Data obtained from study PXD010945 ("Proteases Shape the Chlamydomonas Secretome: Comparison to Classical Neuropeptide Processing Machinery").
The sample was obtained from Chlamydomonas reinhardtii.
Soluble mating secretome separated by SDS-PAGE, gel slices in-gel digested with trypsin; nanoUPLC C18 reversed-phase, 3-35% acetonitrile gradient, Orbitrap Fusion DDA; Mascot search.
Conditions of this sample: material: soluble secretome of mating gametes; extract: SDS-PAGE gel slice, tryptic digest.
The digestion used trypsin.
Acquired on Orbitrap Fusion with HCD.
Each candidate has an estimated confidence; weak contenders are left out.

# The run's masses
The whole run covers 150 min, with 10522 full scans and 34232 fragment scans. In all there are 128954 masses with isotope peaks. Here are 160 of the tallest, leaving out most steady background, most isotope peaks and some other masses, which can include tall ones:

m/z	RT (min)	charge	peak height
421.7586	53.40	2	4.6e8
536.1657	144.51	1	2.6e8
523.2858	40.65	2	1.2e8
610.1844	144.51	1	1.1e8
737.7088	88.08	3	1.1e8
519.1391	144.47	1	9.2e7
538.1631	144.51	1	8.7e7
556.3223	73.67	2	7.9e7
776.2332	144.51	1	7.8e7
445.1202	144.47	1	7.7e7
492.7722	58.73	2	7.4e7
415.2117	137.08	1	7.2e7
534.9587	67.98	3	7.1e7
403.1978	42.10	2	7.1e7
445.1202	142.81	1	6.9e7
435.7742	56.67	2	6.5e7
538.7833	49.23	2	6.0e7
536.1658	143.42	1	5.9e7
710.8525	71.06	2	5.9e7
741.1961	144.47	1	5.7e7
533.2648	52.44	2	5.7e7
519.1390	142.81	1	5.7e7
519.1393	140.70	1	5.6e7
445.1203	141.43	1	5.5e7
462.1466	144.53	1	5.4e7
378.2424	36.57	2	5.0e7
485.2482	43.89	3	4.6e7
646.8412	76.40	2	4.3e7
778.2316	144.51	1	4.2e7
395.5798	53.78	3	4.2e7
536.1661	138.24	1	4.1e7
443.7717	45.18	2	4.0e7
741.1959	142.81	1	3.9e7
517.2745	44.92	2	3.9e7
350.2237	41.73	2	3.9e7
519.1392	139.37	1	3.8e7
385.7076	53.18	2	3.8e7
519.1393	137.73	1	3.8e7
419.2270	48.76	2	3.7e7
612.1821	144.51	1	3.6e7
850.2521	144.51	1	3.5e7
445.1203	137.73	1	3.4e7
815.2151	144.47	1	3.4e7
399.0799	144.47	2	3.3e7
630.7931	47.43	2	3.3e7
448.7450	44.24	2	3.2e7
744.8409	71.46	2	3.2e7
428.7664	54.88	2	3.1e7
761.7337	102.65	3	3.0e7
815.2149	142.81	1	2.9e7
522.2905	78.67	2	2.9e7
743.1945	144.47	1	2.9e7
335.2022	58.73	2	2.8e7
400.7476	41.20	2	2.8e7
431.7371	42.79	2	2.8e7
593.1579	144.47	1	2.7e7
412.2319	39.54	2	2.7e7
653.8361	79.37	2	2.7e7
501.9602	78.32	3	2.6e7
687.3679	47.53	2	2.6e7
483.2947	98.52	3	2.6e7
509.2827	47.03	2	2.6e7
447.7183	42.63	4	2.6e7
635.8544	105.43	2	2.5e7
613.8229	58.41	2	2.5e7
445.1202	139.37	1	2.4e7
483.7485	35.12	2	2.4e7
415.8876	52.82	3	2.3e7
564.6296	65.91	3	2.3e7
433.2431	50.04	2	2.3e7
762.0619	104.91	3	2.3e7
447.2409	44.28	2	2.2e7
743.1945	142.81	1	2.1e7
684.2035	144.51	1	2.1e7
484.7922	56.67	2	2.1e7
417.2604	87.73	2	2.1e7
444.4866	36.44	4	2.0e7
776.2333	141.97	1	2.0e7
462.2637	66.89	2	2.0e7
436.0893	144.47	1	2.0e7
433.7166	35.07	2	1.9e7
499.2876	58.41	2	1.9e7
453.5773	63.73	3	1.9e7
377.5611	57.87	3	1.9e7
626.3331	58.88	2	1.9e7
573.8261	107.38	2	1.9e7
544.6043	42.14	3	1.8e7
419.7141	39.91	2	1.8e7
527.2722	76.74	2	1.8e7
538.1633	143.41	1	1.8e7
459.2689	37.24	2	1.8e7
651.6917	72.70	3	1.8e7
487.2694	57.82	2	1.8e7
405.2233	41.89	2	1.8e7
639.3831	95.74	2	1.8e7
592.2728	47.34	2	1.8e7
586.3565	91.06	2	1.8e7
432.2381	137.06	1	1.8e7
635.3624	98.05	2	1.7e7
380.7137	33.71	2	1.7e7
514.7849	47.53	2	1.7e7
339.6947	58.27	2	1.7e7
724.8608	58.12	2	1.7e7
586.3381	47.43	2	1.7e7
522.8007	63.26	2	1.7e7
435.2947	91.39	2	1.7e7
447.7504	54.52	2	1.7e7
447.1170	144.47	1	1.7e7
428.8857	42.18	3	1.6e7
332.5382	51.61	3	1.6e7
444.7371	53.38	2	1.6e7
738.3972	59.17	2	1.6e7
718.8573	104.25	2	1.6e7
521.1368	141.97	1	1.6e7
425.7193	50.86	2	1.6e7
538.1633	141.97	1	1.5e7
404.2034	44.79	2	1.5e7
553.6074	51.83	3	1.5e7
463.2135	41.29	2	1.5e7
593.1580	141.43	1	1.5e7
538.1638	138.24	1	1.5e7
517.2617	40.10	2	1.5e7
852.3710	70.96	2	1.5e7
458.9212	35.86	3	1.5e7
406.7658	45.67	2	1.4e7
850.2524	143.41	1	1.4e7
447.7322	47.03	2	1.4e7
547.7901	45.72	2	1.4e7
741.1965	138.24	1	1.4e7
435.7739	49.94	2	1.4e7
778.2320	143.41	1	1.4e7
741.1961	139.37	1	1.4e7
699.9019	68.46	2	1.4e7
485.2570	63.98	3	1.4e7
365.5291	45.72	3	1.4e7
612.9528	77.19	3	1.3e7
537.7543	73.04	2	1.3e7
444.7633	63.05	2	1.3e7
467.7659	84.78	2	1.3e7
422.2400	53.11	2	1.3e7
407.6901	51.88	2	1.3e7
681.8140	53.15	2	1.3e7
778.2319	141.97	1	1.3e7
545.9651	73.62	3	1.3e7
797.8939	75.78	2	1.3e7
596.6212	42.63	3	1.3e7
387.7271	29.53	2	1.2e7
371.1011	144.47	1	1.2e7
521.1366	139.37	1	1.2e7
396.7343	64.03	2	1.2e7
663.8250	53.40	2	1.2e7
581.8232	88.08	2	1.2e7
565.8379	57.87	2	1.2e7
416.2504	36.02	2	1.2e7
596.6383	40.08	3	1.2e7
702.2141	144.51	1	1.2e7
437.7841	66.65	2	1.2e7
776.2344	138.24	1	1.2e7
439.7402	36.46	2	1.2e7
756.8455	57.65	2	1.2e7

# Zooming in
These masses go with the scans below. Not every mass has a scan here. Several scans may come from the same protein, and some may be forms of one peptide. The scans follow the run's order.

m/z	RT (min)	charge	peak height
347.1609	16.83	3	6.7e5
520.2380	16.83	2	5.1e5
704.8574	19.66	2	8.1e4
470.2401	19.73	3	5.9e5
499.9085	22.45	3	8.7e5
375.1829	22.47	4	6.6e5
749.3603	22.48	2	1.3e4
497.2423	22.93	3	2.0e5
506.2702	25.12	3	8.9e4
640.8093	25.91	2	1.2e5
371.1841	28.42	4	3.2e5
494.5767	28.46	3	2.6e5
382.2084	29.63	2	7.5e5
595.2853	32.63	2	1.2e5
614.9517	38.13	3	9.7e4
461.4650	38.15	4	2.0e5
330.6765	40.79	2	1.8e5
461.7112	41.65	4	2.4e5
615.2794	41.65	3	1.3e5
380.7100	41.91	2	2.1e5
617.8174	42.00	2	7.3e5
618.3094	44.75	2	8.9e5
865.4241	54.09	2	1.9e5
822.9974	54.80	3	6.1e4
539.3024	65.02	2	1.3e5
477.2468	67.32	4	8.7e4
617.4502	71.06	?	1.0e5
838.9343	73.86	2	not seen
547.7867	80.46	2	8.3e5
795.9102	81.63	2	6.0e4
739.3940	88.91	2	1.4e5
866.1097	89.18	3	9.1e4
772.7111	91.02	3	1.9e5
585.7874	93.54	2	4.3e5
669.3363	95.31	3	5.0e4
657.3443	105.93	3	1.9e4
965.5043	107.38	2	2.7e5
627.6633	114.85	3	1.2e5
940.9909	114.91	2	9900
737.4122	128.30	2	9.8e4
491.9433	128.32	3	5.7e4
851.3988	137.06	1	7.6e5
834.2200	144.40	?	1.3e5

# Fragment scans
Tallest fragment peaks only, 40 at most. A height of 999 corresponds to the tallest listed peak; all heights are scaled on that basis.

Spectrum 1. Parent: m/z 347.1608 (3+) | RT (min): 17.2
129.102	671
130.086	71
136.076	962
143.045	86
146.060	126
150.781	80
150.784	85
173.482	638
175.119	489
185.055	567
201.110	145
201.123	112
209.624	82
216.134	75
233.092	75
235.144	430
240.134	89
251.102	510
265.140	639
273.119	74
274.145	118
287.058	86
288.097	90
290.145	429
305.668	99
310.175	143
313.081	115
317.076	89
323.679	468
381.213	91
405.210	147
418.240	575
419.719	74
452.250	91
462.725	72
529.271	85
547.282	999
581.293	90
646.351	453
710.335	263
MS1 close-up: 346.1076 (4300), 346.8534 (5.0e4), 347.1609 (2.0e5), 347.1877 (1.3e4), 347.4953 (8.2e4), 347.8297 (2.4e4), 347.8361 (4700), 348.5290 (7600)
Possible peptides:
1. DDYVEKDR, probability 0.99
Protein: Ribulose bisphosphate carboxylase large chain (rbcL, P00877)
Matched peaks:
- 547.282: y4
- 136.076: imm(Y)
- 265.140: y4-H2O(2+)
- 418.240: y3
- 175.119: y1
- 323.679: y5(2+)
- 646.351: y5
- 290.145: y2
- 405.210: y6(2+)
- 201.110: y3-NH3(2+)
- 274.145: y4(2+)
- 529.271: y4-H2O
- 209.624: y3(2+)
- 273.119: y2-NH3
- 462.725: y7(2+)

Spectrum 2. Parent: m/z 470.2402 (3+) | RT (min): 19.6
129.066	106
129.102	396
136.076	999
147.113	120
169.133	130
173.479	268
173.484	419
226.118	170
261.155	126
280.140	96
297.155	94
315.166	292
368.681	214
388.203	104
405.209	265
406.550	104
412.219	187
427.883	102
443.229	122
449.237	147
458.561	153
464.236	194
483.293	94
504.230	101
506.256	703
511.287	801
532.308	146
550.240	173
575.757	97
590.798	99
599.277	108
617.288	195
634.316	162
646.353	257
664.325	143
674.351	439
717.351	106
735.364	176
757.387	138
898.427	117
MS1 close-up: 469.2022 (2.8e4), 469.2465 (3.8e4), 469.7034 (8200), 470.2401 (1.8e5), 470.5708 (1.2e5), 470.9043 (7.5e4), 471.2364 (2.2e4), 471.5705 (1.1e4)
Possible peptides:
1. KGEPVYTQTGSNK, probability 0.99
Protein: Calmodulin (CHLRE_03g202950v5, A0A2K3DZB3)
Matched peaks:
- 136.076: imm(Y)
- 511.287: b5
- 506.256: y5
- 674.351: b6
- 129.102: y1-H2O
- 315.166: b3
- 405.209: y4
- 646.353: a6
- 617.288: y6-NH3
- 464.236: precursor-H2O(3+)
- 412.219: b4
- 735.364: y7
- 634.316: y6
- 757.387: b7-H2O
- 261.155: y2
- 443.229: b8-H2O(2+)
- 147.113: y1
- 898.427: y8
- 717.351: y7-H2O
- 388.203: b7(2+)
- 297.155: b3-H2O
- 483.293: a5

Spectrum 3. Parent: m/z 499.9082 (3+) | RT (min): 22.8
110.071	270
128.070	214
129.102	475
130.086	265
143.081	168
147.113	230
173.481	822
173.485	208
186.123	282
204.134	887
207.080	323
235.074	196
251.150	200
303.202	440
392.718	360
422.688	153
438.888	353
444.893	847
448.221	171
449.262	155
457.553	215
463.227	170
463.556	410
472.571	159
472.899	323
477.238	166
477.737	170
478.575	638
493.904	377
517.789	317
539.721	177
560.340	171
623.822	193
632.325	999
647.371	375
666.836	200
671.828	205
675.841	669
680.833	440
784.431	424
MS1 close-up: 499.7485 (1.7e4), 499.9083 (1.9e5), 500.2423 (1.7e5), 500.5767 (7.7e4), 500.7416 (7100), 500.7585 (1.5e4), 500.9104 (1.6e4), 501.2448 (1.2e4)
Possible peptides:
1. M(ox)SGGDHLHSGTVVGK, probability 0.99
Protein: Ribulose bisphosphate carboxylase large chain (rbcL, P00877)
Matched peaks:
- 632.325: y13(2+)
- 204.134: y2
- 675.841: y14(2+)
- 478.575: precursor-CH4SO(3+)
- 129.102: y1-H2O
- 303.202: y3
- 784.431: y8
- 493.904: precursor-H2O(3+)
- 647.371: y7
- 392.718: y8(2+)
- 207.080: a2
- 517.789: y10(2+)
- 186.123: y2-H2O
- 110.071: imm(H)
- 130.086: y1-NH3
- 147.113: y1
- 251.150: int(HL)
- 666.836: y14-H2O(2+)
- 235.074: b2
- 539.721: b11-H2O(2+)
- 560.340: y6
- 449.262: y9(2+)

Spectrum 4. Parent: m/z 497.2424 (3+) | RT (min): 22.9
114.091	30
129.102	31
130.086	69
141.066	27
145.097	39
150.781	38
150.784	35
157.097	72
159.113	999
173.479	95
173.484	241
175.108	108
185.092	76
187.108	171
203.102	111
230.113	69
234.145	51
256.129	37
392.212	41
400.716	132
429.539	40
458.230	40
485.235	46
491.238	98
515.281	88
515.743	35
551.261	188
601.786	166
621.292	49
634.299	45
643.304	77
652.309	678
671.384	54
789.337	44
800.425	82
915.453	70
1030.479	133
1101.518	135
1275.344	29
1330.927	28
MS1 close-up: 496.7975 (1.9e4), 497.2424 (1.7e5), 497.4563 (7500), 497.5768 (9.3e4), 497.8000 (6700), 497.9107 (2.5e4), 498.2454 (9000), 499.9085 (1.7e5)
Possible peptides:
1. SVTTADDERPPSSK, probability 0.99
Protein: Armadillo repeat-containing protein 6 (CHLRE_07g343850v5, A0A2K3DKS4)
Matched peaks:
- 159.113: a2
- 652.309: y12(2+)
- 551.261: y10(2+)
- 187.108: b2
- 601.786: y11(2+)
- 1101.518: y10
- 1030.479: y9
- 400.716: y7(2+)
- 203.102: int(TT)
- 175.108: int(TT-CO)
- 491.238: precursor-H2O(3+)
- 515.281: y5
- 800.425: y7
- 643.304: y12-H2O(2+)
- 185.092: int(PS)
- 157.097: int(PS-CO)
- 915.453: y8
- 130.086: y1-NH3
- 671.384: y6
- 234.145: y2
- 458.230: y8(2+)
- 515.743: y9(2+)
- 129.102: y1-H2O

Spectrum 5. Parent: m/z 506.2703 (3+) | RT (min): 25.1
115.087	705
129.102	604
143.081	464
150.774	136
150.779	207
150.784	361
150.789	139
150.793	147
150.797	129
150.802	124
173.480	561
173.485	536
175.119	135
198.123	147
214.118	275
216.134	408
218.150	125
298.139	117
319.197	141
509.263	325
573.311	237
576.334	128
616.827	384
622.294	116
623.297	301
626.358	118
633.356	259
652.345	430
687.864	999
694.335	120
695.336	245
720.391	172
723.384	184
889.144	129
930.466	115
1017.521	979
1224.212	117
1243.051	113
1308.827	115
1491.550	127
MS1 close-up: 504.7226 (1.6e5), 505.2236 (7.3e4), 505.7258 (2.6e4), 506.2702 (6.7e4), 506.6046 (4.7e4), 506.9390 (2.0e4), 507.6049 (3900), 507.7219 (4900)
Possible peptides:
1. AAAASKPEASGGSLTAK, probability 0.99
Protein: Cilia- and flagella-associated protein 36 (CHLRE_09g395250v5, A0A2K3DD80)
Matched peaks:
- 687.864: y15(2+)
- 1017.521: y11
- 115.087: a2
- 129.102: y1-H2O
- 143.081: b2
- 652.345: y14(2+)
- 216.134: int(SK)
- 616.827: y13(2+)
- 509.263: y11(2+)
- 214.118: b3
- 633.356: y7
- 573.311: y12(2+)
- 723.384: y16(2+)
- 720.391: y8
- 198.123: int(SK-H2O)
- 319.197: y3
- 576.334: y6
- 218.150: y2
- 298.139: int(PEA)

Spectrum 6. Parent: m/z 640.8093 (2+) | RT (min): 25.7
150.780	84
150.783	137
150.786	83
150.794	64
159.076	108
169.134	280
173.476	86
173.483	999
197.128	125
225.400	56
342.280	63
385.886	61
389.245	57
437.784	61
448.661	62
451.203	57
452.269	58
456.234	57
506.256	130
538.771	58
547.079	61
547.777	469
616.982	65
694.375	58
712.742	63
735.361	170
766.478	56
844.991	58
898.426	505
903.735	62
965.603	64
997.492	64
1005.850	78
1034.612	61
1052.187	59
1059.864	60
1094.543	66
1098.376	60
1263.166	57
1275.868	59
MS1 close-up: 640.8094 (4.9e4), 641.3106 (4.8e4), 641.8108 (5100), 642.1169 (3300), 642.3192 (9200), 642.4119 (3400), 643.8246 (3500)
Compared with scan 2, the neutral mass is about 128.09 Da lighter. Recurring here: that scan's y5, y7 and y8.
Possible peptides:
1. GEPVYTQTGSNK, probability 0.90
Protein: Calmodulin (CHLRE_03g202950v5, A0A2K3DZB3)
Matched peaks:
- 898.426: y8
- 547.777: y10(2+)
- 735.361: y7
- 506.256: y5
- 159.076: a2
- 1094.543: y10
- 997.492: y9
- 538.771: y10-H2O(2+)

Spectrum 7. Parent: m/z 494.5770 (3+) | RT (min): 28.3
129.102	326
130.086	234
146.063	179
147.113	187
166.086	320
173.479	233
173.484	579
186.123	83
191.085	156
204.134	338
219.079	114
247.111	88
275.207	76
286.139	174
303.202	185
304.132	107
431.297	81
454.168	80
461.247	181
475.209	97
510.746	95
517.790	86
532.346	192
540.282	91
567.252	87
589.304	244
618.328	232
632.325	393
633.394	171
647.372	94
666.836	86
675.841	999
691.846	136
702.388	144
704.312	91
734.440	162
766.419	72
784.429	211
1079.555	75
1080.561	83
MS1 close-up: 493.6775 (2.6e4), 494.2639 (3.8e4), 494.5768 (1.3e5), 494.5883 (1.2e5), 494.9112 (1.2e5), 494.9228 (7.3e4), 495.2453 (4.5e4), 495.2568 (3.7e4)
Compared with scan 3, the neutral mass is about 15.99 Da lighter. Shared peaks include scan 3's y1, y2, y3, y7, y8, y10(2+), y13(2+) and y14(2+). Shifted by that mass: that scan's b2 to 219.079.
Possible peptides:
1. MSGGDHLHSGTVVGK, probability 0.99
Protein: Ribulose bisphosphate carboxylase large chain (rbcL, P00877)
Matched peaks:
- 675.841: y14(2+)
- 632.325: y13(2+)
- 204.134: y2
- 129.102: y1-H2O
- 130.086: y1-NH3
- 784.429: y8
- 147.113: y1
- 303.202: y3
- 191.085: a2
- 219.079: b2
- 647.372: y7
- 666.836: y14-H2O(2+)
- 517.790: y10(2+)
- 186.123: y2-H2O
- 766.419: y8-H2O

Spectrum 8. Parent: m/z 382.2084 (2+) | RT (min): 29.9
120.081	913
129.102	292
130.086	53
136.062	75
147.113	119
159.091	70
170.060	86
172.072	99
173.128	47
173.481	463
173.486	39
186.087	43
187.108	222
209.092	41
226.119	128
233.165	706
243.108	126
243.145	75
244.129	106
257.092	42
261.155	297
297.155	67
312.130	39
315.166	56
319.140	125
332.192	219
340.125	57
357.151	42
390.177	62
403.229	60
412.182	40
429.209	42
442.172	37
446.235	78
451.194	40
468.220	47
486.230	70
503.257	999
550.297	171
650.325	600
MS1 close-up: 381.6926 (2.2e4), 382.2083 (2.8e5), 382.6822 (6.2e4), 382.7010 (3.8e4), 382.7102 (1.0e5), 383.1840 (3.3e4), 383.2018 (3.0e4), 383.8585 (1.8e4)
Possible peptides:
1. LFGNANK, probability 0.99
Protein: Calmodulin (CHLRE_03g202950v5, A0A2K3DZB3)
Matched peaks:
- 503.257: b5
- 120.081: imm(F)
- 233.165: a2
- 650.325: y6
- 129.102: y1-H2O
- 332.192: y3
- 243.108: int(GNA)
- 319.140: int(FGN)
- 147.113: y1
- 244.129: y2-NH3
- 172.072: int(GN)
- 446.235: y4
- 243.145: y2-H2O
- 486.230: b5-NH3
- 390.177: int(FGNA)
- 315.166: y3-NH3
- 130.086: y1-NH3
- 186.087: int(NA)
- 357.151: int(GNAN)
- 429.209: y4-NH3

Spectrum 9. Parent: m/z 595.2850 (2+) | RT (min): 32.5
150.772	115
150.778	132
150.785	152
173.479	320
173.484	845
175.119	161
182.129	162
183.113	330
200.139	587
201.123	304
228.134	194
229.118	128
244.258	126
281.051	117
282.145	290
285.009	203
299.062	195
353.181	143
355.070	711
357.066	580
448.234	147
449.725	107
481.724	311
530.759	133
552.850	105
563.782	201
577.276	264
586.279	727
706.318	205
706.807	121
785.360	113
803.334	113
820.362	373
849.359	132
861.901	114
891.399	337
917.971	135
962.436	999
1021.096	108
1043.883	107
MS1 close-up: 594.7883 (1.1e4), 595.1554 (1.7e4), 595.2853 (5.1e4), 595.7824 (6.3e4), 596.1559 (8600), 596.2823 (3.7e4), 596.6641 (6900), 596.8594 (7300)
Possible peptides:
1. QVAANEEIC(cam)R, probability 0.99
Protein: Armadillo repeat-containing protein 6 (CHLRE_07g343850v5, A0A2K3DKS4)
Matched peaks:
- 962.436: y8
- 586.279: precursor-H2O(2+)
- 200.139: a2
- 820.362: y6
- 891.399: y7
- 481.724: y8(2+)
- 282.145: b3-NH3
- 577.276: y4
- 706.318: y5
- 228.134: b2
- 175.119: y1
- 448.234: y3
- 353.181: b4-NH3
- 803.334: y6-NH3

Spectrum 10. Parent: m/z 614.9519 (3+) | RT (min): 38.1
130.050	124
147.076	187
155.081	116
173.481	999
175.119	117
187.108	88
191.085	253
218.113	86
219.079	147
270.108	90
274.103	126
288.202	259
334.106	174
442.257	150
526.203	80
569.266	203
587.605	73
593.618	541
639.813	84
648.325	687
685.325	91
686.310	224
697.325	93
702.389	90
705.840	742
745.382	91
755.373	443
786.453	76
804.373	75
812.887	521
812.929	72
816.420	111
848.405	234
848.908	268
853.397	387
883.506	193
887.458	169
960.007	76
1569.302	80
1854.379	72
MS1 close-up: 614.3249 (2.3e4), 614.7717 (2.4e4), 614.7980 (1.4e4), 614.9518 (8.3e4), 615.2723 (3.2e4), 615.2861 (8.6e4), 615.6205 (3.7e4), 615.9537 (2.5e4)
Possible peptides:
1. M(ox)ADVDGNGHIDREELR, probability 0.99
Protein: Calmodulin (CHLRE_03g202950v5, A0A2K3DZB3)
Matched peaks:
- 705.840: y12(2+)
- 648.325: y11(2+)
- 593.618: precursor-CH4SO(3+)
- 812.887: y14(2+)
- 755.373: y13(2+)
- 848.908: y15(2+) isotope
- 288.202: y2
- 191.085: a2
- 848.405: y15(2+)
- 334.106: b3
- 219.079: b2
- 175.119: y1
- 155.081: b2-CH4SO
- 697.325: y12-NH3(2+)
- 702.389: y5
- 270.108: b3-CH4SO
- 639.813: y11-NH3(2+)
- 804.373: y14-NH3(2+)

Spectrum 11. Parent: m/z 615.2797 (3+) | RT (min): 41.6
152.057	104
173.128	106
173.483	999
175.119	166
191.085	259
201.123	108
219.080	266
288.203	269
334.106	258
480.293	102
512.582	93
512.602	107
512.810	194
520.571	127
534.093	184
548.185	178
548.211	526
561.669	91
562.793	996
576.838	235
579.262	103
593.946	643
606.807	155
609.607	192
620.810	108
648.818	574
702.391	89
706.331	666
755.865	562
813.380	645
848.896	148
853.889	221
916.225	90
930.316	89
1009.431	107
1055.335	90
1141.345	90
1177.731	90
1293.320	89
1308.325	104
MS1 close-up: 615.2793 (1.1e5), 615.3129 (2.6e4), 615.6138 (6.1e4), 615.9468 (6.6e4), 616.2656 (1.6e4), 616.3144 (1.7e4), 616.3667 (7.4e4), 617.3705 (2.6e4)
Compared with scan 10, the neutral mass is about 0.98 Da heavier. The peaks in common include scan 10's b2, b3, y1, y2 and y5. Shifted by that mass, divided by the ion's charge: that scan's y11(2+) to 648.818, y12(2+) to 706.331, y13(2+) to 755.865, y14(2+) to 813.380, y15(2+) to 848.896.
Possible peptides:
1. M(ox)ADVDGN(deam)GHIDREELR, probability 0.98
Protein: Calmodulin (CHLRE_03g202950v5, A0A2K3DZB3)
Matched peaks:
- 562.793: y9(2+)
- 706.331: y12(2+)
- 813.380: y14(2+)
- 593.946: precursor-CH4SO(3+)
- 648.818: y11(2+)
- 755.865: y13(2+)
- 288.203: y2
- 219.080: b2
- 191.085: a2
- 334.106: b3
- 609.607: precursor-NH3(3+)
- 175.119: y1
- 848.896: y15(2+)
- 702.391: y5

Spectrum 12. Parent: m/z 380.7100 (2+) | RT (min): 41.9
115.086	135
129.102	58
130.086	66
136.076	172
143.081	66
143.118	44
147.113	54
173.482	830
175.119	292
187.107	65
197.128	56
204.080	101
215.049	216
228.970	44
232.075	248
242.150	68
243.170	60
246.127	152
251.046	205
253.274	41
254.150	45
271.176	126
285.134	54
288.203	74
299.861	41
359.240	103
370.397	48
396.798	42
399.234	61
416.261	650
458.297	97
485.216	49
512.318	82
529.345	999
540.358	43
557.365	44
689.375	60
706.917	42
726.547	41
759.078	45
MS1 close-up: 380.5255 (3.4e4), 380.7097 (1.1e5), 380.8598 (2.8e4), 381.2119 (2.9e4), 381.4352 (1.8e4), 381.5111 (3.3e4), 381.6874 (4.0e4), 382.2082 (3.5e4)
Possible peptides:
1. AC(cam)LGALR, probability 0.99
Protein: Armadillo repeat-containing protein 6 (CHLRE_07g343850v5, A0A2K3DKS4)
Matched peaks:
- 529.345: y5
- 416.261: y4
- 175.119: y1
- 232.075: b2
- 271.176: y2-NH3
- 359.240: y3
- 204.080: a2
- 512.318: y5-NH3
- 288.203: y2
- 242.150: int(LGA)
- 399.234: y4-NH3
- 689.375: y6

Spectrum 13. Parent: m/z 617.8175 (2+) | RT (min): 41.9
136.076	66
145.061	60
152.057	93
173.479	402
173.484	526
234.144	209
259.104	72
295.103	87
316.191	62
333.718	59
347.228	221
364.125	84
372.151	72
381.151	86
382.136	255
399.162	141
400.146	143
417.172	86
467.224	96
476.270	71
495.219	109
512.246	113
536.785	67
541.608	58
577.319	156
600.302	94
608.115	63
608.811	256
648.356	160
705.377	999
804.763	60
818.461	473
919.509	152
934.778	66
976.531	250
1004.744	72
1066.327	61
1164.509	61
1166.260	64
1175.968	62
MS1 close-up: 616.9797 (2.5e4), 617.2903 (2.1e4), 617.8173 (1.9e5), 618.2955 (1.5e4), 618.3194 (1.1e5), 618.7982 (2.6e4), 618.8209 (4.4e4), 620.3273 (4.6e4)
Possible peptides:
1. SGNGTIGATELSK, probability 0.99
Protein: Calmodulin (CHLRE_03g202950v5, A0A2K3DZB3)
Matched peaks:
- 705.377: y7
- 818.461: y8
- 608.811: precursor-H2O(2+)
- 976.531: y10
- 347.228: y3
- 234.144: y2
- 648.356: y6
- 577.319: y5
- 919.509: y9
- 400.146: b5-NH3
- 399.162: b5-H2O
- 512.246: b6-H2O
- 417.172: b5
- 259.104: b3
- 476.270: y4
- 536.785: y11-H2O(2+)
- 145.061: b2

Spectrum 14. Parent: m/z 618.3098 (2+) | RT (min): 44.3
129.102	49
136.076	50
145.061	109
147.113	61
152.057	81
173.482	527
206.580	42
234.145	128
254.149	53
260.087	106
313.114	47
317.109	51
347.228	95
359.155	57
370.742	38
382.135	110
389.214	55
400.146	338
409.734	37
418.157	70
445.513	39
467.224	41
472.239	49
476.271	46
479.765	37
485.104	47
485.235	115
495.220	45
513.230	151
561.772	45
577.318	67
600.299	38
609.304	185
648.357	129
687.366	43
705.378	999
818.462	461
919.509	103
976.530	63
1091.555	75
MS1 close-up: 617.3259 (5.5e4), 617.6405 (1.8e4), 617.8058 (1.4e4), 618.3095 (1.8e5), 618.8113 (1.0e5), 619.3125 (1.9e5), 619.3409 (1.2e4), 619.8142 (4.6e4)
Compared with scan 13, this peptide measures about 0.98 Da heavier. The peaks in common include that scan's y3, y4, y5, y6, y7, y8, y9 and y10. Moved by the same mass: scan 13's b3 to 260.087, b5 to 418.157.
Possible peptides:
1. SGN(deam)GTIGATELSK, probability 0.99
Protein: Calmodulin (CHLRE_03g202950v5, A0A2K3DZB3)
Matched peaks:
- 705.378: y7
- 818.462: y8
- 400.146: b5-H2O
- 609.304: precursor-H2O(2+)
- 513.230: b6-H2O
- 648.357: y6
- 234.145: y2
- 145.061: b2
- 260.087: b3
- 919.509: y9
- 347.228: y3
- 1091.555: y11
- 418.157: b5
- 577.318: y5
- 976.530: y10
- 147.113: y1
- 359.155: int(GATE)
- 317.109: b4
- 129.102: y1-H2O
- 476.271: y4
- 687.366: y7-H2O
- 479.765: y10-H2O(2+)
- 409.734: y8(2+)

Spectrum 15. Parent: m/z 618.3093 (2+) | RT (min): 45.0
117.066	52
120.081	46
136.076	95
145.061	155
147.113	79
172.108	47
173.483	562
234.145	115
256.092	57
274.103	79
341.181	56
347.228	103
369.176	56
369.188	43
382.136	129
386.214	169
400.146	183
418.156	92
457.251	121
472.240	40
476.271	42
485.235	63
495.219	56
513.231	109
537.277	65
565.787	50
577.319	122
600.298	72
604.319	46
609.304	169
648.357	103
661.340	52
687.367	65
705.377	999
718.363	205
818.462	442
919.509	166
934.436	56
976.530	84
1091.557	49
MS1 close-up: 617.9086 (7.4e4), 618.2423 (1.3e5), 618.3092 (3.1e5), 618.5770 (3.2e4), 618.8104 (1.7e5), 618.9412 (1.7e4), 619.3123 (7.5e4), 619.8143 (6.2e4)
The same precursor as scan 14. Recurring here: that scan's y4, y5, y6, y7, y8, y9, y10 and y11.
Possible peptides:
1. SGN(deam)GTIGATELSK, probability 0.99
Protein: Calmodulin (CHLRE_03g202950v5, A0A2K3DZB3)
Matched peaks:
- 705.377: y7
- 818.462: y8
- 400.146: b5-H2O
- 609.304: precursor-H2O(2+)
- 919.509: y9
- 145.061: b2
- 577.319: y5
- 234.145: y2
- 513.231: b6-H2O
- 347.228: y3
- 648.357: y6
- 418.156: b5
- 976.530: y10
- 274.103: int(N(deam)GT)
- 147.113: y1
- 687.367: y7-H2O
- 537.277: y11-H2O(2+)
- 256.092: int(N(deam)GT-H2O)
- 117.066: a2
- 565.787: y12-H2O(2+)
- 1091.557: y11
- 476.271: y4

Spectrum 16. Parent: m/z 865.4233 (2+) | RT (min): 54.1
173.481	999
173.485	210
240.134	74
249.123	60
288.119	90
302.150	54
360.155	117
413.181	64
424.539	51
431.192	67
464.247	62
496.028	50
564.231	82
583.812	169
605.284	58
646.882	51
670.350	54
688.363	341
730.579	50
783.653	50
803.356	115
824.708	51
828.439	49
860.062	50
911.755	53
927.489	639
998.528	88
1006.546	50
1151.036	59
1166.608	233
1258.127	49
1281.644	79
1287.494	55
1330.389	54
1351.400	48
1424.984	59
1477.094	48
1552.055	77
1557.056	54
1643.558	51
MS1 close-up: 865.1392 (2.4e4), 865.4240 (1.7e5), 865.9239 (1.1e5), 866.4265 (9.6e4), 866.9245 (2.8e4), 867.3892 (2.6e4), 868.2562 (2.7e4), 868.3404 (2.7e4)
Possible peptides:
1. EFTADPAAPAAPGTGTAGK, probability 0.90
Protein: Armadillo repeat-containing protein 6 (CHLRE_07g343850v5, A0A2K3DKS4)
Matched peaks:
- 927.489: y11
- 688.363: y8
- 1166.608: y14
- 583.812: y14(2+)
- 360.155: b3-H2O
- 803.356: b8
- 288.119: int(TAD)
- 998.528: y12
- 564.231: b5
- 1281.644: y15
- 240.134: int(PAA)
- 431.192: b4-H2O
- 464.247: y11(2+)
- 249.123: a2
- 670.350: y8-H2O

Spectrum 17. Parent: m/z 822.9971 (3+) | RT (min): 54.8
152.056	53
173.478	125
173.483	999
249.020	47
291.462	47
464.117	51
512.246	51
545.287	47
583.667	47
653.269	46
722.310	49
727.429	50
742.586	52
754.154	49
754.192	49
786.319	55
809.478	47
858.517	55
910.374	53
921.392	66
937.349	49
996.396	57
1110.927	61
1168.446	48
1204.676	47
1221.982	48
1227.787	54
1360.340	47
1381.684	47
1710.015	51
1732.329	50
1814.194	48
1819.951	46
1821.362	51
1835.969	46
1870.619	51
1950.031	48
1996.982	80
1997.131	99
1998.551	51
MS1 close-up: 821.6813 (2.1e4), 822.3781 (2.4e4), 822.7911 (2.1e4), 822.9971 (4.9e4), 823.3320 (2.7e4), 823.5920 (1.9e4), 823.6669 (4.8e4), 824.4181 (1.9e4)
Possible peptides:
1. IREDEYDPERDGDGDGGDGGDDI, probability 0.60
Protein: GPN-loop GTPase 3 (CHLRE_04g212650v5, A8J9V0), if the peptide is right
Matched peaks:
- 921.392: b7
- 1110.927: b21(2+)
- 996.396: b18(2+)
- 910.374: b16(2+)
- 1168.446: b22(2+)

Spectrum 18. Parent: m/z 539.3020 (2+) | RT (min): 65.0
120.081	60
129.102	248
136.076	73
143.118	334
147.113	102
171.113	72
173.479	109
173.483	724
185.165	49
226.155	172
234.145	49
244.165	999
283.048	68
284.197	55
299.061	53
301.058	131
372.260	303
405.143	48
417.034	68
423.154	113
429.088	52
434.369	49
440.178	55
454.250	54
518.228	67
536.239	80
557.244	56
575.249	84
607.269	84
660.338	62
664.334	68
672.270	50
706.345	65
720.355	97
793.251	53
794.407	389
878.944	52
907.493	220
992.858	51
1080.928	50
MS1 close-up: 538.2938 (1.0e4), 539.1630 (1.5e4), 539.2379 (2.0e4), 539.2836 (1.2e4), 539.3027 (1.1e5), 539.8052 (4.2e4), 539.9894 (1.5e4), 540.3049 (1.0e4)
Possible peptides:
1. GLLGC(triox)TIKPK, probability 0.85
Protein: Ribulose bisphosphate carboxylase large chain (rbcL, P00877)
Matched peaks:
- 244.165: y2
- 794.407: y7
- 143.118: a2
- 372.260: y3
- 129.102: y1-H2O
- 907.493: y8
- 226.155: y2-H2O
- 423.154: int(LGC(triox)T)
- 147.113: y1
- 720.355: y6-NH3
- 575.249: b6-H2O
- 171.113: b2
- 706.345: b7
- 284.197: b3
- 454.250: y8(2+)

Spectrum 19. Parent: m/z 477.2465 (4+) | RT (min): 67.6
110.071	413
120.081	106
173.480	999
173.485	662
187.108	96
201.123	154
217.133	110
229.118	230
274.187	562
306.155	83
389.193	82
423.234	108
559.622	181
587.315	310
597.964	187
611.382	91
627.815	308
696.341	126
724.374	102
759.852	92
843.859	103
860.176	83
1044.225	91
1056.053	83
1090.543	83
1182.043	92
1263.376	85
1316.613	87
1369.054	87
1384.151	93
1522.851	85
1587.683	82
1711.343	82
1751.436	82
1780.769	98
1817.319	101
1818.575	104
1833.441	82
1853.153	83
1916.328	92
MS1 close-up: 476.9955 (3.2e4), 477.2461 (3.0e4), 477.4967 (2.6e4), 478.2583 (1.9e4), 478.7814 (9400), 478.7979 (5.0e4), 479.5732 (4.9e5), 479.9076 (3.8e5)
Possible peptides: not identified

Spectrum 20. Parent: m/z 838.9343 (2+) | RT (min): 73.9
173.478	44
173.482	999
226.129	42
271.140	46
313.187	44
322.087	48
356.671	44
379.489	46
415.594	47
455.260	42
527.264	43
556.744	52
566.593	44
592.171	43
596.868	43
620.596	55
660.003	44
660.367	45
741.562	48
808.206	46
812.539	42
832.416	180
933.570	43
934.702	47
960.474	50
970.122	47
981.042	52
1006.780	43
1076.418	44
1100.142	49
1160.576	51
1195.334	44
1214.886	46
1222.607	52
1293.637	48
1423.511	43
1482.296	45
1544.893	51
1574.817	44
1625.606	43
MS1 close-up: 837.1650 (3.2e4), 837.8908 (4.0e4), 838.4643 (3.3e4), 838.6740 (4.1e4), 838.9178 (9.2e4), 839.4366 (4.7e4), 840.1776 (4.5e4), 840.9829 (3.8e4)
Possible peptides:
1. AAQLAYQVGDVDTAVR, probability 0.90
Protein: Uncharacterized protein (CHLRE_10g436850v5, A0A2K3DA90)
Matched peaks:
- 832.416: y8
- 1222.607: y11
- 1293.637: y12
- 271.140: b3
- 660.367: y6
- 455.260: b5

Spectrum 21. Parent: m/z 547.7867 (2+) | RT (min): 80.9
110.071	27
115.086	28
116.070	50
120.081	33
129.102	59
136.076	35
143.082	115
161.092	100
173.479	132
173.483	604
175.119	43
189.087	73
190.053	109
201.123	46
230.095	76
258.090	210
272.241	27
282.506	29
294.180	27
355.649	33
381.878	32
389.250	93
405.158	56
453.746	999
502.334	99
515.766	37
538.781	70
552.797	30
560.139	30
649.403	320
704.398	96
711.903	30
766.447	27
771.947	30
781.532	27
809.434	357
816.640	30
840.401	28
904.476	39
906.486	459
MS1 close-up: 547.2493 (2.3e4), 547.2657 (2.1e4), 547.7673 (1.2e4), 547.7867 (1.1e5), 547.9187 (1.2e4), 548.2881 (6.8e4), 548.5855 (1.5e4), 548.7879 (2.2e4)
Possible peptides:
1. STPC(cam)FITLR, probability 0.99
Protein: Calmodulin (CHLRE_03g202950v5, A0A2K3DZB3)
Matched peaks:
- 453.746: y7(2+)
- 906.486: y7
- 809.434: y6
- 649.403: y5
- 258.090: int(PC(cam))
- 161.092: a2
- 502.334: y4
- 389.250: y3
- 230.095: int(PC(cam)-CO)
- 189.087: b2
- 538.781: precursor-H2O(2+)
- 405.158: int(PC(cam)F)
- 175.119: y1
- 120.081: imm(F)

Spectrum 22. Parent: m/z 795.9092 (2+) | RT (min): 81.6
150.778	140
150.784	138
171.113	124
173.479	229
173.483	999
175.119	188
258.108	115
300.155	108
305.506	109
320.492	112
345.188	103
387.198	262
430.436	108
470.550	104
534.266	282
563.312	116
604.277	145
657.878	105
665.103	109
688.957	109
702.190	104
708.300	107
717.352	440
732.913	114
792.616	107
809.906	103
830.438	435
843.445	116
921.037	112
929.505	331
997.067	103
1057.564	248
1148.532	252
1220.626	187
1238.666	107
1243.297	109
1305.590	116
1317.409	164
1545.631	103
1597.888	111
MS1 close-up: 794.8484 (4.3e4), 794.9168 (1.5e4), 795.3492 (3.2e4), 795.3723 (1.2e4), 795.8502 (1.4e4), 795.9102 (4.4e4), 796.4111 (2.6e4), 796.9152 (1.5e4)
Possible peptides:
1. LGEAYQVLGNEELR, probability 0.99
Protein: J domain-containing protein (CHLRE_06g260350v5, A0A2K3DMQ4)
Matched peaks:
- 717.352: y6
- 830.438: y7
- 929.505: y8
- 1057.564: y9
- 175.119: y1
- 1220.626: y10
- 171.113: b2
- 258.108: int(GEA)
- 300.155: b3

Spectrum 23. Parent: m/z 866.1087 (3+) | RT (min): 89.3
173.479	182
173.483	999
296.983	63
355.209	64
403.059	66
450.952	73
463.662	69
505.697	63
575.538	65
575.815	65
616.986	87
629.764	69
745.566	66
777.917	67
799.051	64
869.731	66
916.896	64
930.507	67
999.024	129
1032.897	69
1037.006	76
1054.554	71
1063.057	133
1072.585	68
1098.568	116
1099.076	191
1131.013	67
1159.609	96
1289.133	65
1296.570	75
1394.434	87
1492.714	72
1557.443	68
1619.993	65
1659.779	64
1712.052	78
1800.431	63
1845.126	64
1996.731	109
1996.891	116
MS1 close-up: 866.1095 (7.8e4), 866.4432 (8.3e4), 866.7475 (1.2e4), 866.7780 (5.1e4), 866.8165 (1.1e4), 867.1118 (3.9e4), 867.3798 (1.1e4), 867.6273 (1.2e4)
Possible peptides:
1. AGGSGAAGATGAAAAGPGALTQEAYVIAHK, probability 0.60
Protein: Armadillo repeat-containing protein 6 (CHLRE_07g343850v5, A0A2K3DKS4), if the peptide is right
Matched peaks:
- 1099.076: y24(2+) isotope
- 1063.057: y23(2+)
- 999.024: y21(2+)
- 1098.568: y24(2+)
- 1159.609: y10
- 930.507: y8
- 777.917: y15(2+)
- 355.209: y3

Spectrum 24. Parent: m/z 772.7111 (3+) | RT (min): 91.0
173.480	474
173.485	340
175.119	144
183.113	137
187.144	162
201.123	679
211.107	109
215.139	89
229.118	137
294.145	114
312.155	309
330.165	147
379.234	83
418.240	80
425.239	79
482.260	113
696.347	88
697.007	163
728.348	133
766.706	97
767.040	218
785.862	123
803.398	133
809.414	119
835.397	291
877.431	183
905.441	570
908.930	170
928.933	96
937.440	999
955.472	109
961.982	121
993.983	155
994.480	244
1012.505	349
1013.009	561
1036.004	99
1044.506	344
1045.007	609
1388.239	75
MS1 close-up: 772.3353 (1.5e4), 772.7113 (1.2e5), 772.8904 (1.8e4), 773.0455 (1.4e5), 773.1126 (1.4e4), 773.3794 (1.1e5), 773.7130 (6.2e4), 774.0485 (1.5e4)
Possible peptides:
1. EVTLGFVDLM(ox)RDDYVEKDR, probability 0.99
Protein: Ribulose bisphosphate carboxylase large chain (rbcL, P00877)
Matched peaks:
- 937.440: y15(2+)
- 201.123: a2
- 1045.007: y17(2+) isotope
- 905.441: y15-CH4SO(2+)
- 1013.009: y17-CH4SO(2+) isotope
- 1012.505: y17-CH4SO(2+)
- 1044.506: y17(2+)
- 312.155: b3-H2O
- 835.397: y13(2+)
- 994.480: y16(2+) isotope
- 767.040: precursor-NH3(3+)
- 908.930: y14(2+)
- 187.144: int(TL-CO)
- 993.983: y16(2+)
- 330.165: b3
- 175.119: y1
- 229.118: b2
- 803.398: y13-CH4SO(2+)
- 728.348: y11(2+)
- 785.862: y12(2+)
- 961.982: y16-CH4SO(2+)
- 809.414: y6
- 482.260: b5-H2O
- 211.107: b2-H2O
- 766.706: precursor-H2O(3+)
- 928.933: y15-NH3(2+)
- 215.139: int(TL)
- 696.347: y11-CH4SO(2+)
- 418.240: y3
- 425.239: b4-H2O

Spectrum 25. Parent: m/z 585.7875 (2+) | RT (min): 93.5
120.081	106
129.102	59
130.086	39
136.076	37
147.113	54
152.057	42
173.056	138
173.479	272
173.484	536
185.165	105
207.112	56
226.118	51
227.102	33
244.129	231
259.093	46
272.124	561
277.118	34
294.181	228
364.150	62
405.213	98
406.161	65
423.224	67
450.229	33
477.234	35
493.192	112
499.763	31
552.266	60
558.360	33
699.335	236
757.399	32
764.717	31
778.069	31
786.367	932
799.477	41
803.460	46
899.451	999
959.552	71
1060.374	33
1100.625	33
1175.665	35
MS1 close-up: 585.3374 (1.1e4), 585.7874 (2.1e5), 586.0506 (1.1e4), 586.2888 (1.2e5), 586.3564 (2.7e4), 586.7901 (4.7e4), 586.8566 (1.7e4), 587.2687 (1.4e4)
Possible peptides:
1. DGVISFEEFK, probability 0.99
Protein: Calmodulin (CHLRE_03g202950v5, A0A2K3DZB3)
Matched peaks:
- 899.451: y7
- 786.367: y6
- 272.124: b3
- 699.335: y5
- 244.129: a3
- 294.181: y2
- 173.056: b2
- 493.192: int(SFEE)
- 120.081: imm(F)
- 405.213: y3-H2O
- 423.224: y3
- 406.161: int(FEE)
- 364.150: int(SFE)
- 552.266: y4
- 129.102: y1-H2O
- 147.113: y1
- 259.093: int(EE)
- 130.086: y1-NH3
- 477.234: int(ISFE)
- 277.118: int(FE)
- 450.229: y7(2+)
- 499.763: y8(2+)

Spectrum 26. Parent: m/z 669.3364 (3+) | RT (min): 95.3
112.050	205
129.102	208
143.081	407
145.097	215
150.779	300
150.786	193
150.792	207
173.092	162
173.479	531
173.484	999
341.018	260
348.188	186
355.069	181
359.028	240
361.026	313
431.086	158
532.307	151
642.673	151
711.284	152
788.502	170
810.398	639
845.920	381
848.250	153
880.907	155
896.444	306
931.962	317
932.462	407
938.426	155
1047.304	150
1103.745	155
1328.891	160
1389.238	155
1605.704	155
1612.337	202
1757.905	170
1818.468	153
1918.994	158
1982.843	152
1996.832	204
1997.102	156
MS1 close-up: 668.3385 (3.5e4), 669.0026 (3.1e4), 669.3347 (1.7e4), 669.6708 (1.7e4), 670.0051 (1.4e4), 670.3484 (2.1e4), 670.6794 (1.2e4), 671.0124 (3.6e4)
Possible peptides:
1. AAATAAEEDALKEAMALSNK selected as M+1, probability 0.90
Protein: Cilia- and flagella-associated protein 36 (CHLRE_09g395250v5, A0A2K3DD80)
Matched peaks:
- 810.398: y15(2+)
- 932.462: y18(2+) isotope
- 143.081: b2
- 845.920: y16(2+)
- 931.962: y18(2+)
- 896.444: y17(2+)
- 129.102: y1-H2O
- 348.188: y3
- 532.307: y5

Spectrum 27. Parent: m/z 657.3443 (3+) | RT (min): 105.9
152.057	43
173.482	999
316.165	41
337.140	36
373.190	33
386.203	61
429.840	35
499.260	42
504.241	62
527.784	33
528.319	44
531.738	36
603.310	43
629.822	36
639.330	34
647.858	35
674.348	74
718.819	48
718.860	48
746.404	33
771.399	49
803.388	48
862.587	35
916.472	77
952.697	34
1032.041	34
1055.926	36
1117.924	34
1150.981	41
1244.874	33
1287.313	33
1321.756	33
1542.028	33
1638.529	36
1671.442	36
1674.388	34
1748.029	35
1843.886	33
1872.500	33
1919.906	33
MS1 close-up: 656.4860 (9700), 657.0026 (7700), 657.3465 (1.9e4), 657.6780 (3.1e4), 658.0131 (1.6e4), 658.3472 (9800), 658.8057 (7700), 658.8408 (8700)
Possible peptides:
1. PAFVLWTAGAANPAVEEAR, probability 0.75
2. RNIDLTNQVLEAVEEAR, probability 0.15
More than one sequence is compatible with the scan.
Matched peaks, assuming the first:
- 674.348: y6
- 504.241: y4
- 386.203: y7(2+)
- 771.399: y7
- 528.319: b5
- 603.310: y5
- 316.165: b3

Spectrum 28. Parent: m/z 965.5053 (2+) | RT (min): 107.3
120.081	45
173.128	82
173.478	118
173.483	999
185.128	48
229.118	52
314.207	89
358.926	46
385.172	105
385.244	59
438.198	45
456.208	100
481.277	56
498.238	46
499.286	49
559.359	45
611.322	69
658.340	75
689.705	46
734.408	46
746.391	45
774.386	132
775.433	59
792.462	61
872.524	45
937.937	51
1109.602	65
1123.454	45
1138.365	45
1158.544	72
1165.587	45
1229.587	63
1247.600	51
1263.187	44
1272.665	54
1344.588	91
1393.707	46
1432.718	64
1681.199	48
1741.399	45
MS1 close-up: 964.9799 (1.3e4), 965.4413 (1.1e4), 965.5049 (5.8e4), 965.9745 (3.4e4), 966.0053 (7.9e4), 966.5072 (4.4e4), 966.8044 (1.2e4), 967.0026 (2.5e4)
Possible peptides:
1. SLIANPPVGM(ox)IYPSAEALA, probability 0.90
Protein: Calmodulin (CHLRE_03g202950v5, A0A2K3DZB3)
Matched peaks:
- 314.207: b3
- 173.128: a2
- 658.340: y7
- 1109.602: b11
- 792.462: b8
- 385.244: b4
- 775.433: b8-NH3
- 481.277: b5-H2O
- 1272.665: b12
- 499.286: b5
- 185.128: y2-H2O

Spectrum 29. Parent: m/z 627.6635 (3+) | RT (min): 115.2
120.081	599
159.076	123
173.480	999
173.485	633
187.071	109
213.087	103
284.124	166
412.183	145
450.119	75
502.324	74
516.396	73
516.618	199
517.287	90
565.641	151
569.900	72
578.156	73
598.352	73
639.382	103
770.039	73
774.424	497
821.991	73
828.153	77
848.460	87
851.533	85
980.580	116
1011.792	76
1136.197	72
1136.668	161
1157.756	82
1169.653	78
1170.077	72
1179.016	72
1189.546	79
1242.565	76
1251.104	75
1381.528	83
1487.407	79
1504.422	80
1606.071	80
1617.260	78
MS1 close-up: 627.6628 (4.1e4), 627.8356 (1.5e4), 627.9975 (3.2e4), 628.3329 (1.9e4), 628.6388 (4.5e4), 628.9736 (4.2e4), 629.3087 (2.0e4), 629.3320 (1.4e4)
Possible peptides:
1. DAFPDAQGVELVHELLK, probability 0.90
Protein: Armadillo repeat-containing protein 6 (CHLRE_07g343850v5, A0A2K3DKS4)
Matched peaks:
- 120.081: imm(F)
- 774.424: y14(2+)
- 516.618: y14(3+)
- 284.124: int(PDA)
- 1136.668: y10
- 565.641: y15(3+)
- 412.183: int(PDAQ)
- 159.076: a2
- 980.580: y8
- 187.071: b2
- 639.382: y5
- 851.533: y7
- 502.324: y4

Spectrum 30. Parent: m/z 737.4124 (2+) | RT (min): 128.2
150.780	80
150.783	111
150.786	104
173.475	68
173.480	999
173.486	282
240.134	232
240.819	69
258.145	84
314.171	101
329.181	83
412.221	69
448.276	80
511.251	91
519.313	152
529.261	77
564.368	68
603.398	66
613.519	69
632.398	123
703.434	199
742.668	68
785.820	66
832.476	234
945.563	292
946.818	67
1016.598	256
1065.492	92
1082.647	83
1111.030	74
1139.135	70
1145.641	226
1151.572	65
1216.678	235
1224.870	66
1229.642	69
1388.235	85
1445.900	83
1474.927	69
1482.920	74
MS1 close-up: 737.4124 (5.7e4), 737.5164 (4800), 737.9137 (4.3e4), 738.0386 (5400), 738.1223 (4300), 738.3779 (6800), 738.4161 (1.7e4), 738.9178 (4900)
Possible peptides:
1. GSLAEALEALATSLK, probability 0.99
Protein: Armadillo repeat-containing protein 6 (CHLRE_07g343850v5, A0A2K3DKS4)
Matched peaks:
- 945.563: y9
- 1016.598: y10
- 1216.678: y12
- 832.476: y8
- 240.134: b3-H2O
- 1145.641: y11
- 703.434: y7
- 519.313: y5
- 632.398: y6
- 314.171: int(LAE)
- 511.251: b6-H2O
- 258.145: b3
- 329.181: b4
- 448.276: y4
- 529.261: b6

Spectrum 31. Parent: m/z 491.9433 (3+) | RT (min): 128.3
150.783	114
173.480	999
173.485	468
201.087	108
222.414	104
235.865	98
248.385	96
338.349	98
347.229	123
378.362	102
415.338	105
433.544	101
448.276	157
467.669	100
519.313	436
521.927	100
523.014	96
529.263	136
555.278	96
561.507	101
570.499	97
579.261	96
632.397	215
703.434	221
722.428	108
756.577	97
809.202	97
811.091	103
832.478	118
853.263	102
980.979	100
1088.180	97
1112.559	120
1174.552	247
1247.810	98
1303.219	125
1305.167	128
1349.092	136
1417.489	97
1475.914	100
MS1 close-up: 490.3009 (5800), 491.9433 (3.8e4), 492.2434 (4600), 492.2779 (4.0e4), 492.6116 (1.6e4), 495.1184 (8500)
The same neutral mass as scan 30, at another charge and at about the same time. Recurring here: that scan's b6, y4, y5, y6, y7 and y8.
Possible peptides:
1. GSLAEALEALATSLK, probability 0.99
Protein: Armadillo repeat-containing protein 6 (CHLRE_07g343850v5, A0A2K3DKS4)
Matched peaks:
- 519.313: y5
- 703.434: y7
- 632.397: y6
- 448.276: y4
- 529.263: b6
- 347.229: y3
- 832.478: y8

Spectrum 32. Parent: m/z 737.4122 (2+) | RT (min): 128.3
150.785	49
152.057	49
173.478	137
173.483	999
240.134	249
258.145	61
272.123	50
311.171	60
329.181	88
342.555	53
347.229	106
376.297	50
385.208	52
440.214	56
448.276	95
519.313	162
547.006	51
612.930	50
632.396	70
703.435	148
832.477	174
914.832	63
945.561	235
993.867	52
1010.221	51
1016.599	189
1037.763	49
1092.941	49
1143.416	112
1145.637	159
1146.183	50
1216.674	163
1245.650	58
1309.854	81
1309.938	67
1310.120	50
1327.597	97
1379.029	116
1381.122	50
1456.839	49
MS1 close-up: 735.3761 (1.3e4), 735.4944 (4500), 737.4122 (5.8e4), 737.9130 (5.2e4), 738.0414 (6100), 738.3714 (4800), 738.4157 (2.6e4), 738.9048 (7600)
The same precursor as scan 30 and at about the same time. The peaks in common include scan 30's y5, y6, y7, y8, y9, y10, y11 and y12.
Possible peptides:
1. GSLAEALEALATSLK, probability 0.99
Protein: Armadillo repeat-containing protein 6 (CHLRE_07g343850v5, A0A2K3DKS4)
Matched peaks:
- 240.134: b3-H2O
- 945.561: y9
- 1016.599: y10
- 832.477: y8
- 1216.674: y12
- 519.313: y5
- 1145.637: y11
- 703.435: y7
- 347.229: y3
- 448.276: y4
- 329.181: b4
- 632.396: y6
- 258.145: b3
- 311.171: b4-H2O
- 440.214: b5-H2O
- 385.208: int(LAEA)
- 272.123: int(AEA)

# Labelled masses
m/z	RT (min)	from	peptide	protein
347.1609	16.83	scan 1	DDYVEKDR	rbcL
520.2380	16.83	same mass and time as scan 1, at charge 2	DDYVEKDR	rbcL
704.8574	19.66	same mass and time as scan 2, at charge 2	KGEPVYTQTGSNK	Calmodulin (A0A2K3DZB3)
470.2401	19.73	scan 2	KGEPVYTQTGSNK	Calmodulin (A0A2K3DZB3)
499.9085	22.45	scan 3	M(ox)SGGDHLHSGTVVGK	rbcL
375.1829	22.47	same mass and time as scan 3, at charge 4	M(ox)SGGDHLHSGTVVGK	rbcL
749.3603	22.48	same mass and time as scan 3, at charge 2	M(ox)SGGDHLHSGTVVGK	rbcL
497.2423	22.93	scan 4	SVTTADDERPPSSK	Armadillo repeat-containing protein 6 (A0A2K3DKS4)
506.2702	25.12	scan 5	AAAASKPEASGGSLTAK	Cilia- and flagella-associated protein 36 (A0A2K3DD80)
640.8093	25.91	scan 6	GEPVYTQTGSNK	Calmodulin (A0A2K3DZB3)
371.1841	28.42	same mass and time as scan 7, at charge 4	MSGGDHLHSGTVVGK	rbcL
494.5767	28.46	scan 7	MSGGDHLHSGTVVGK	rbcL
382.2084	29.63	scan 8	LFGNANK	Calmodulin (A0A2K3DZB3)
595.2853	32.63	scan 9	QVAANEEIC(cam)R	Armadillo repeat-containing protein 6 (A0A2K3DKS4)
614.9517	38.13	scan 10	M(ox)ADVDGNGHIDREELR	Calmodulin (A0A2K3DZB3)
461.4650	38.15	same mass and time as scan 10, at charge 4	M(ox)ADVDGNGHIDREELR	Calmodulin (A0A2K3DZB3)
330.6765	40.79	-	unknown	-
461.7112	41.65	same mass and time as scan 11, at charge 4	M(ox)ADVDGN(deam)GHIDREELR	Calmodulin (A0A2K3DZB3)
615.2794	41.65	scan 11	M(ox)ADVDGN(deam)GHIDREELR	Calmodulin (A0A2K3DZB3)
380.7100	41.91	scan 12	AC(cam)LGALR	Armadillo repeat-containing protein 6 (A0A2K3DKS4)
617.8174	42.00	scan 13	SGNGTIGATELSK	Calmodulin (A0A2K3DZB3)
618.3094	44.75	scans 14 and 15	SGN(deam)GTIGATELSK	Calmodulin (A0A2K3DZB3)
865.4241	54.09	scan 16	EFTADPAAPAAPGTGTAGK	Armadillo repeat-containing protein 6 (A0A2K3DKS4)
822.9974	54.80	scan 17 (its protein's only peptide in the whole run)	IREDEYDPERDGDGDGGDGGDDI (uncertain)	GPN-loop GTPase 3 (A8J9V0), if the peptide is right (rests on one peptide)
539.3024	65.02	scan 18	GLLGC(triox)TIKPK	rbcL
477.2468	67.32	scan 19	unknown	-
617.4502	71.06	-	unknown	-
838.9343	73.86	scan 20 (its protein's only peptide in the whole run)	AAQLAYQVGDVDTAVR	Uncharacterized protein (A0A2K3DA90) (rests on one peptide)
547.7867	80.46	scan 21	STPC(cam)FITLR	Calmodulin (A0A2K3DZB3)
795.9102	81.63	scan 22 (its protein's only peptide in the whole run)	LGEAYQVLGNEELR	J domain-containing protein (A0A2K3DMQ4) (rests on one peptide)
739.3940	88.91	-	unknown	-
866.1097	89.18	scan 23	AGGSGAAGATGAAAAGPGALTQEAYVIAHK (uncertain)	Armadillo repeat-containing protein 6 (A0A2K3DKS4), if the peptide is right
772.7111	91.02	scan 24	EVTLGFVDLM(ox)RDDYVEKDR	rbcL
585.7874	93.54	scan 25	DGVISFEEFK	Calmodulin (A0A2K3DZB3)
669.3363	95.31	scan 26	AAATAAEEDALKEAMALSNK selected as M+1	Cilia- and flagella-associated protein 36 (A0A2K3DD80)
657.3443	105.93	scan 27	PAFVLWTAGAANPAVEEAR (uncertain)	-
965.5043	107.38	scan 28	SLIANPPVGM(ox)IYPSAEALA	Calmodulin (A0A2K3DZB3)
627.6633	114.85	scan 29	DAFPDAQGVELVHELLK	Armadillo repeat-containing protein 6 (A0A2K3DKS4)
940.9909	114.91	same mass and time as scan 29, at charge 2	DAFPDAQGVELVHELLK	Armadillo repeat-containing protein 6 (A0A2K3DKS4)
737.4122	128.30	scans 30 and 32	GSLAEALEALATSLK	Armadillo repeat-containing protein 6 (A0A2K3DKS4)
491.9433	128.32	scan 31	GSLAEALEALATSLK	Armadillo repeat-containing protein 6 (A0A2K3DKS4)
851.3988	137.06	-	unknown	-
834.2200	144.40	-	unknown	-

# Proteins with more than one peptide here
- Scans 1, 3, 7, 18 and 24: 4 peptides of Ribulose bisphosphate carboxylase large chain (rbcL, P00877). These scans cover residues 168-177, 320-334 and 340-358 of its 475 residues.
- Scans 2, 6, 8, 10, 11, 13, 14, 15, 21, 25 and 28: 8 peptides of Calmodulin (CHLRE_03g202950v5, A0A2K3DZB3). These scans cover residues 60-75, 111-120, 146-158, 287-293, 307-328 and 337-355 of its 357 residues.
- Scans 4, 9, 12, 16, 29, 30, 31 and 32: 6 peptides of Armadillo repeat-containing protein 6 (CHLRE_07g343850v5, A0A2K3DKS4). These scans cover residues 82-115, 188-204, 266-279, 322-331 and 358-364 of its 502 residues. Scan 23 may belong here too.
- Scans 5 and 26: 2 peptides of Cilia- and flagella-associated protein 36 (CHLRE_09g395250v5, A0A2K3DD80). These scans cover residues 115-151 of its 485 residues.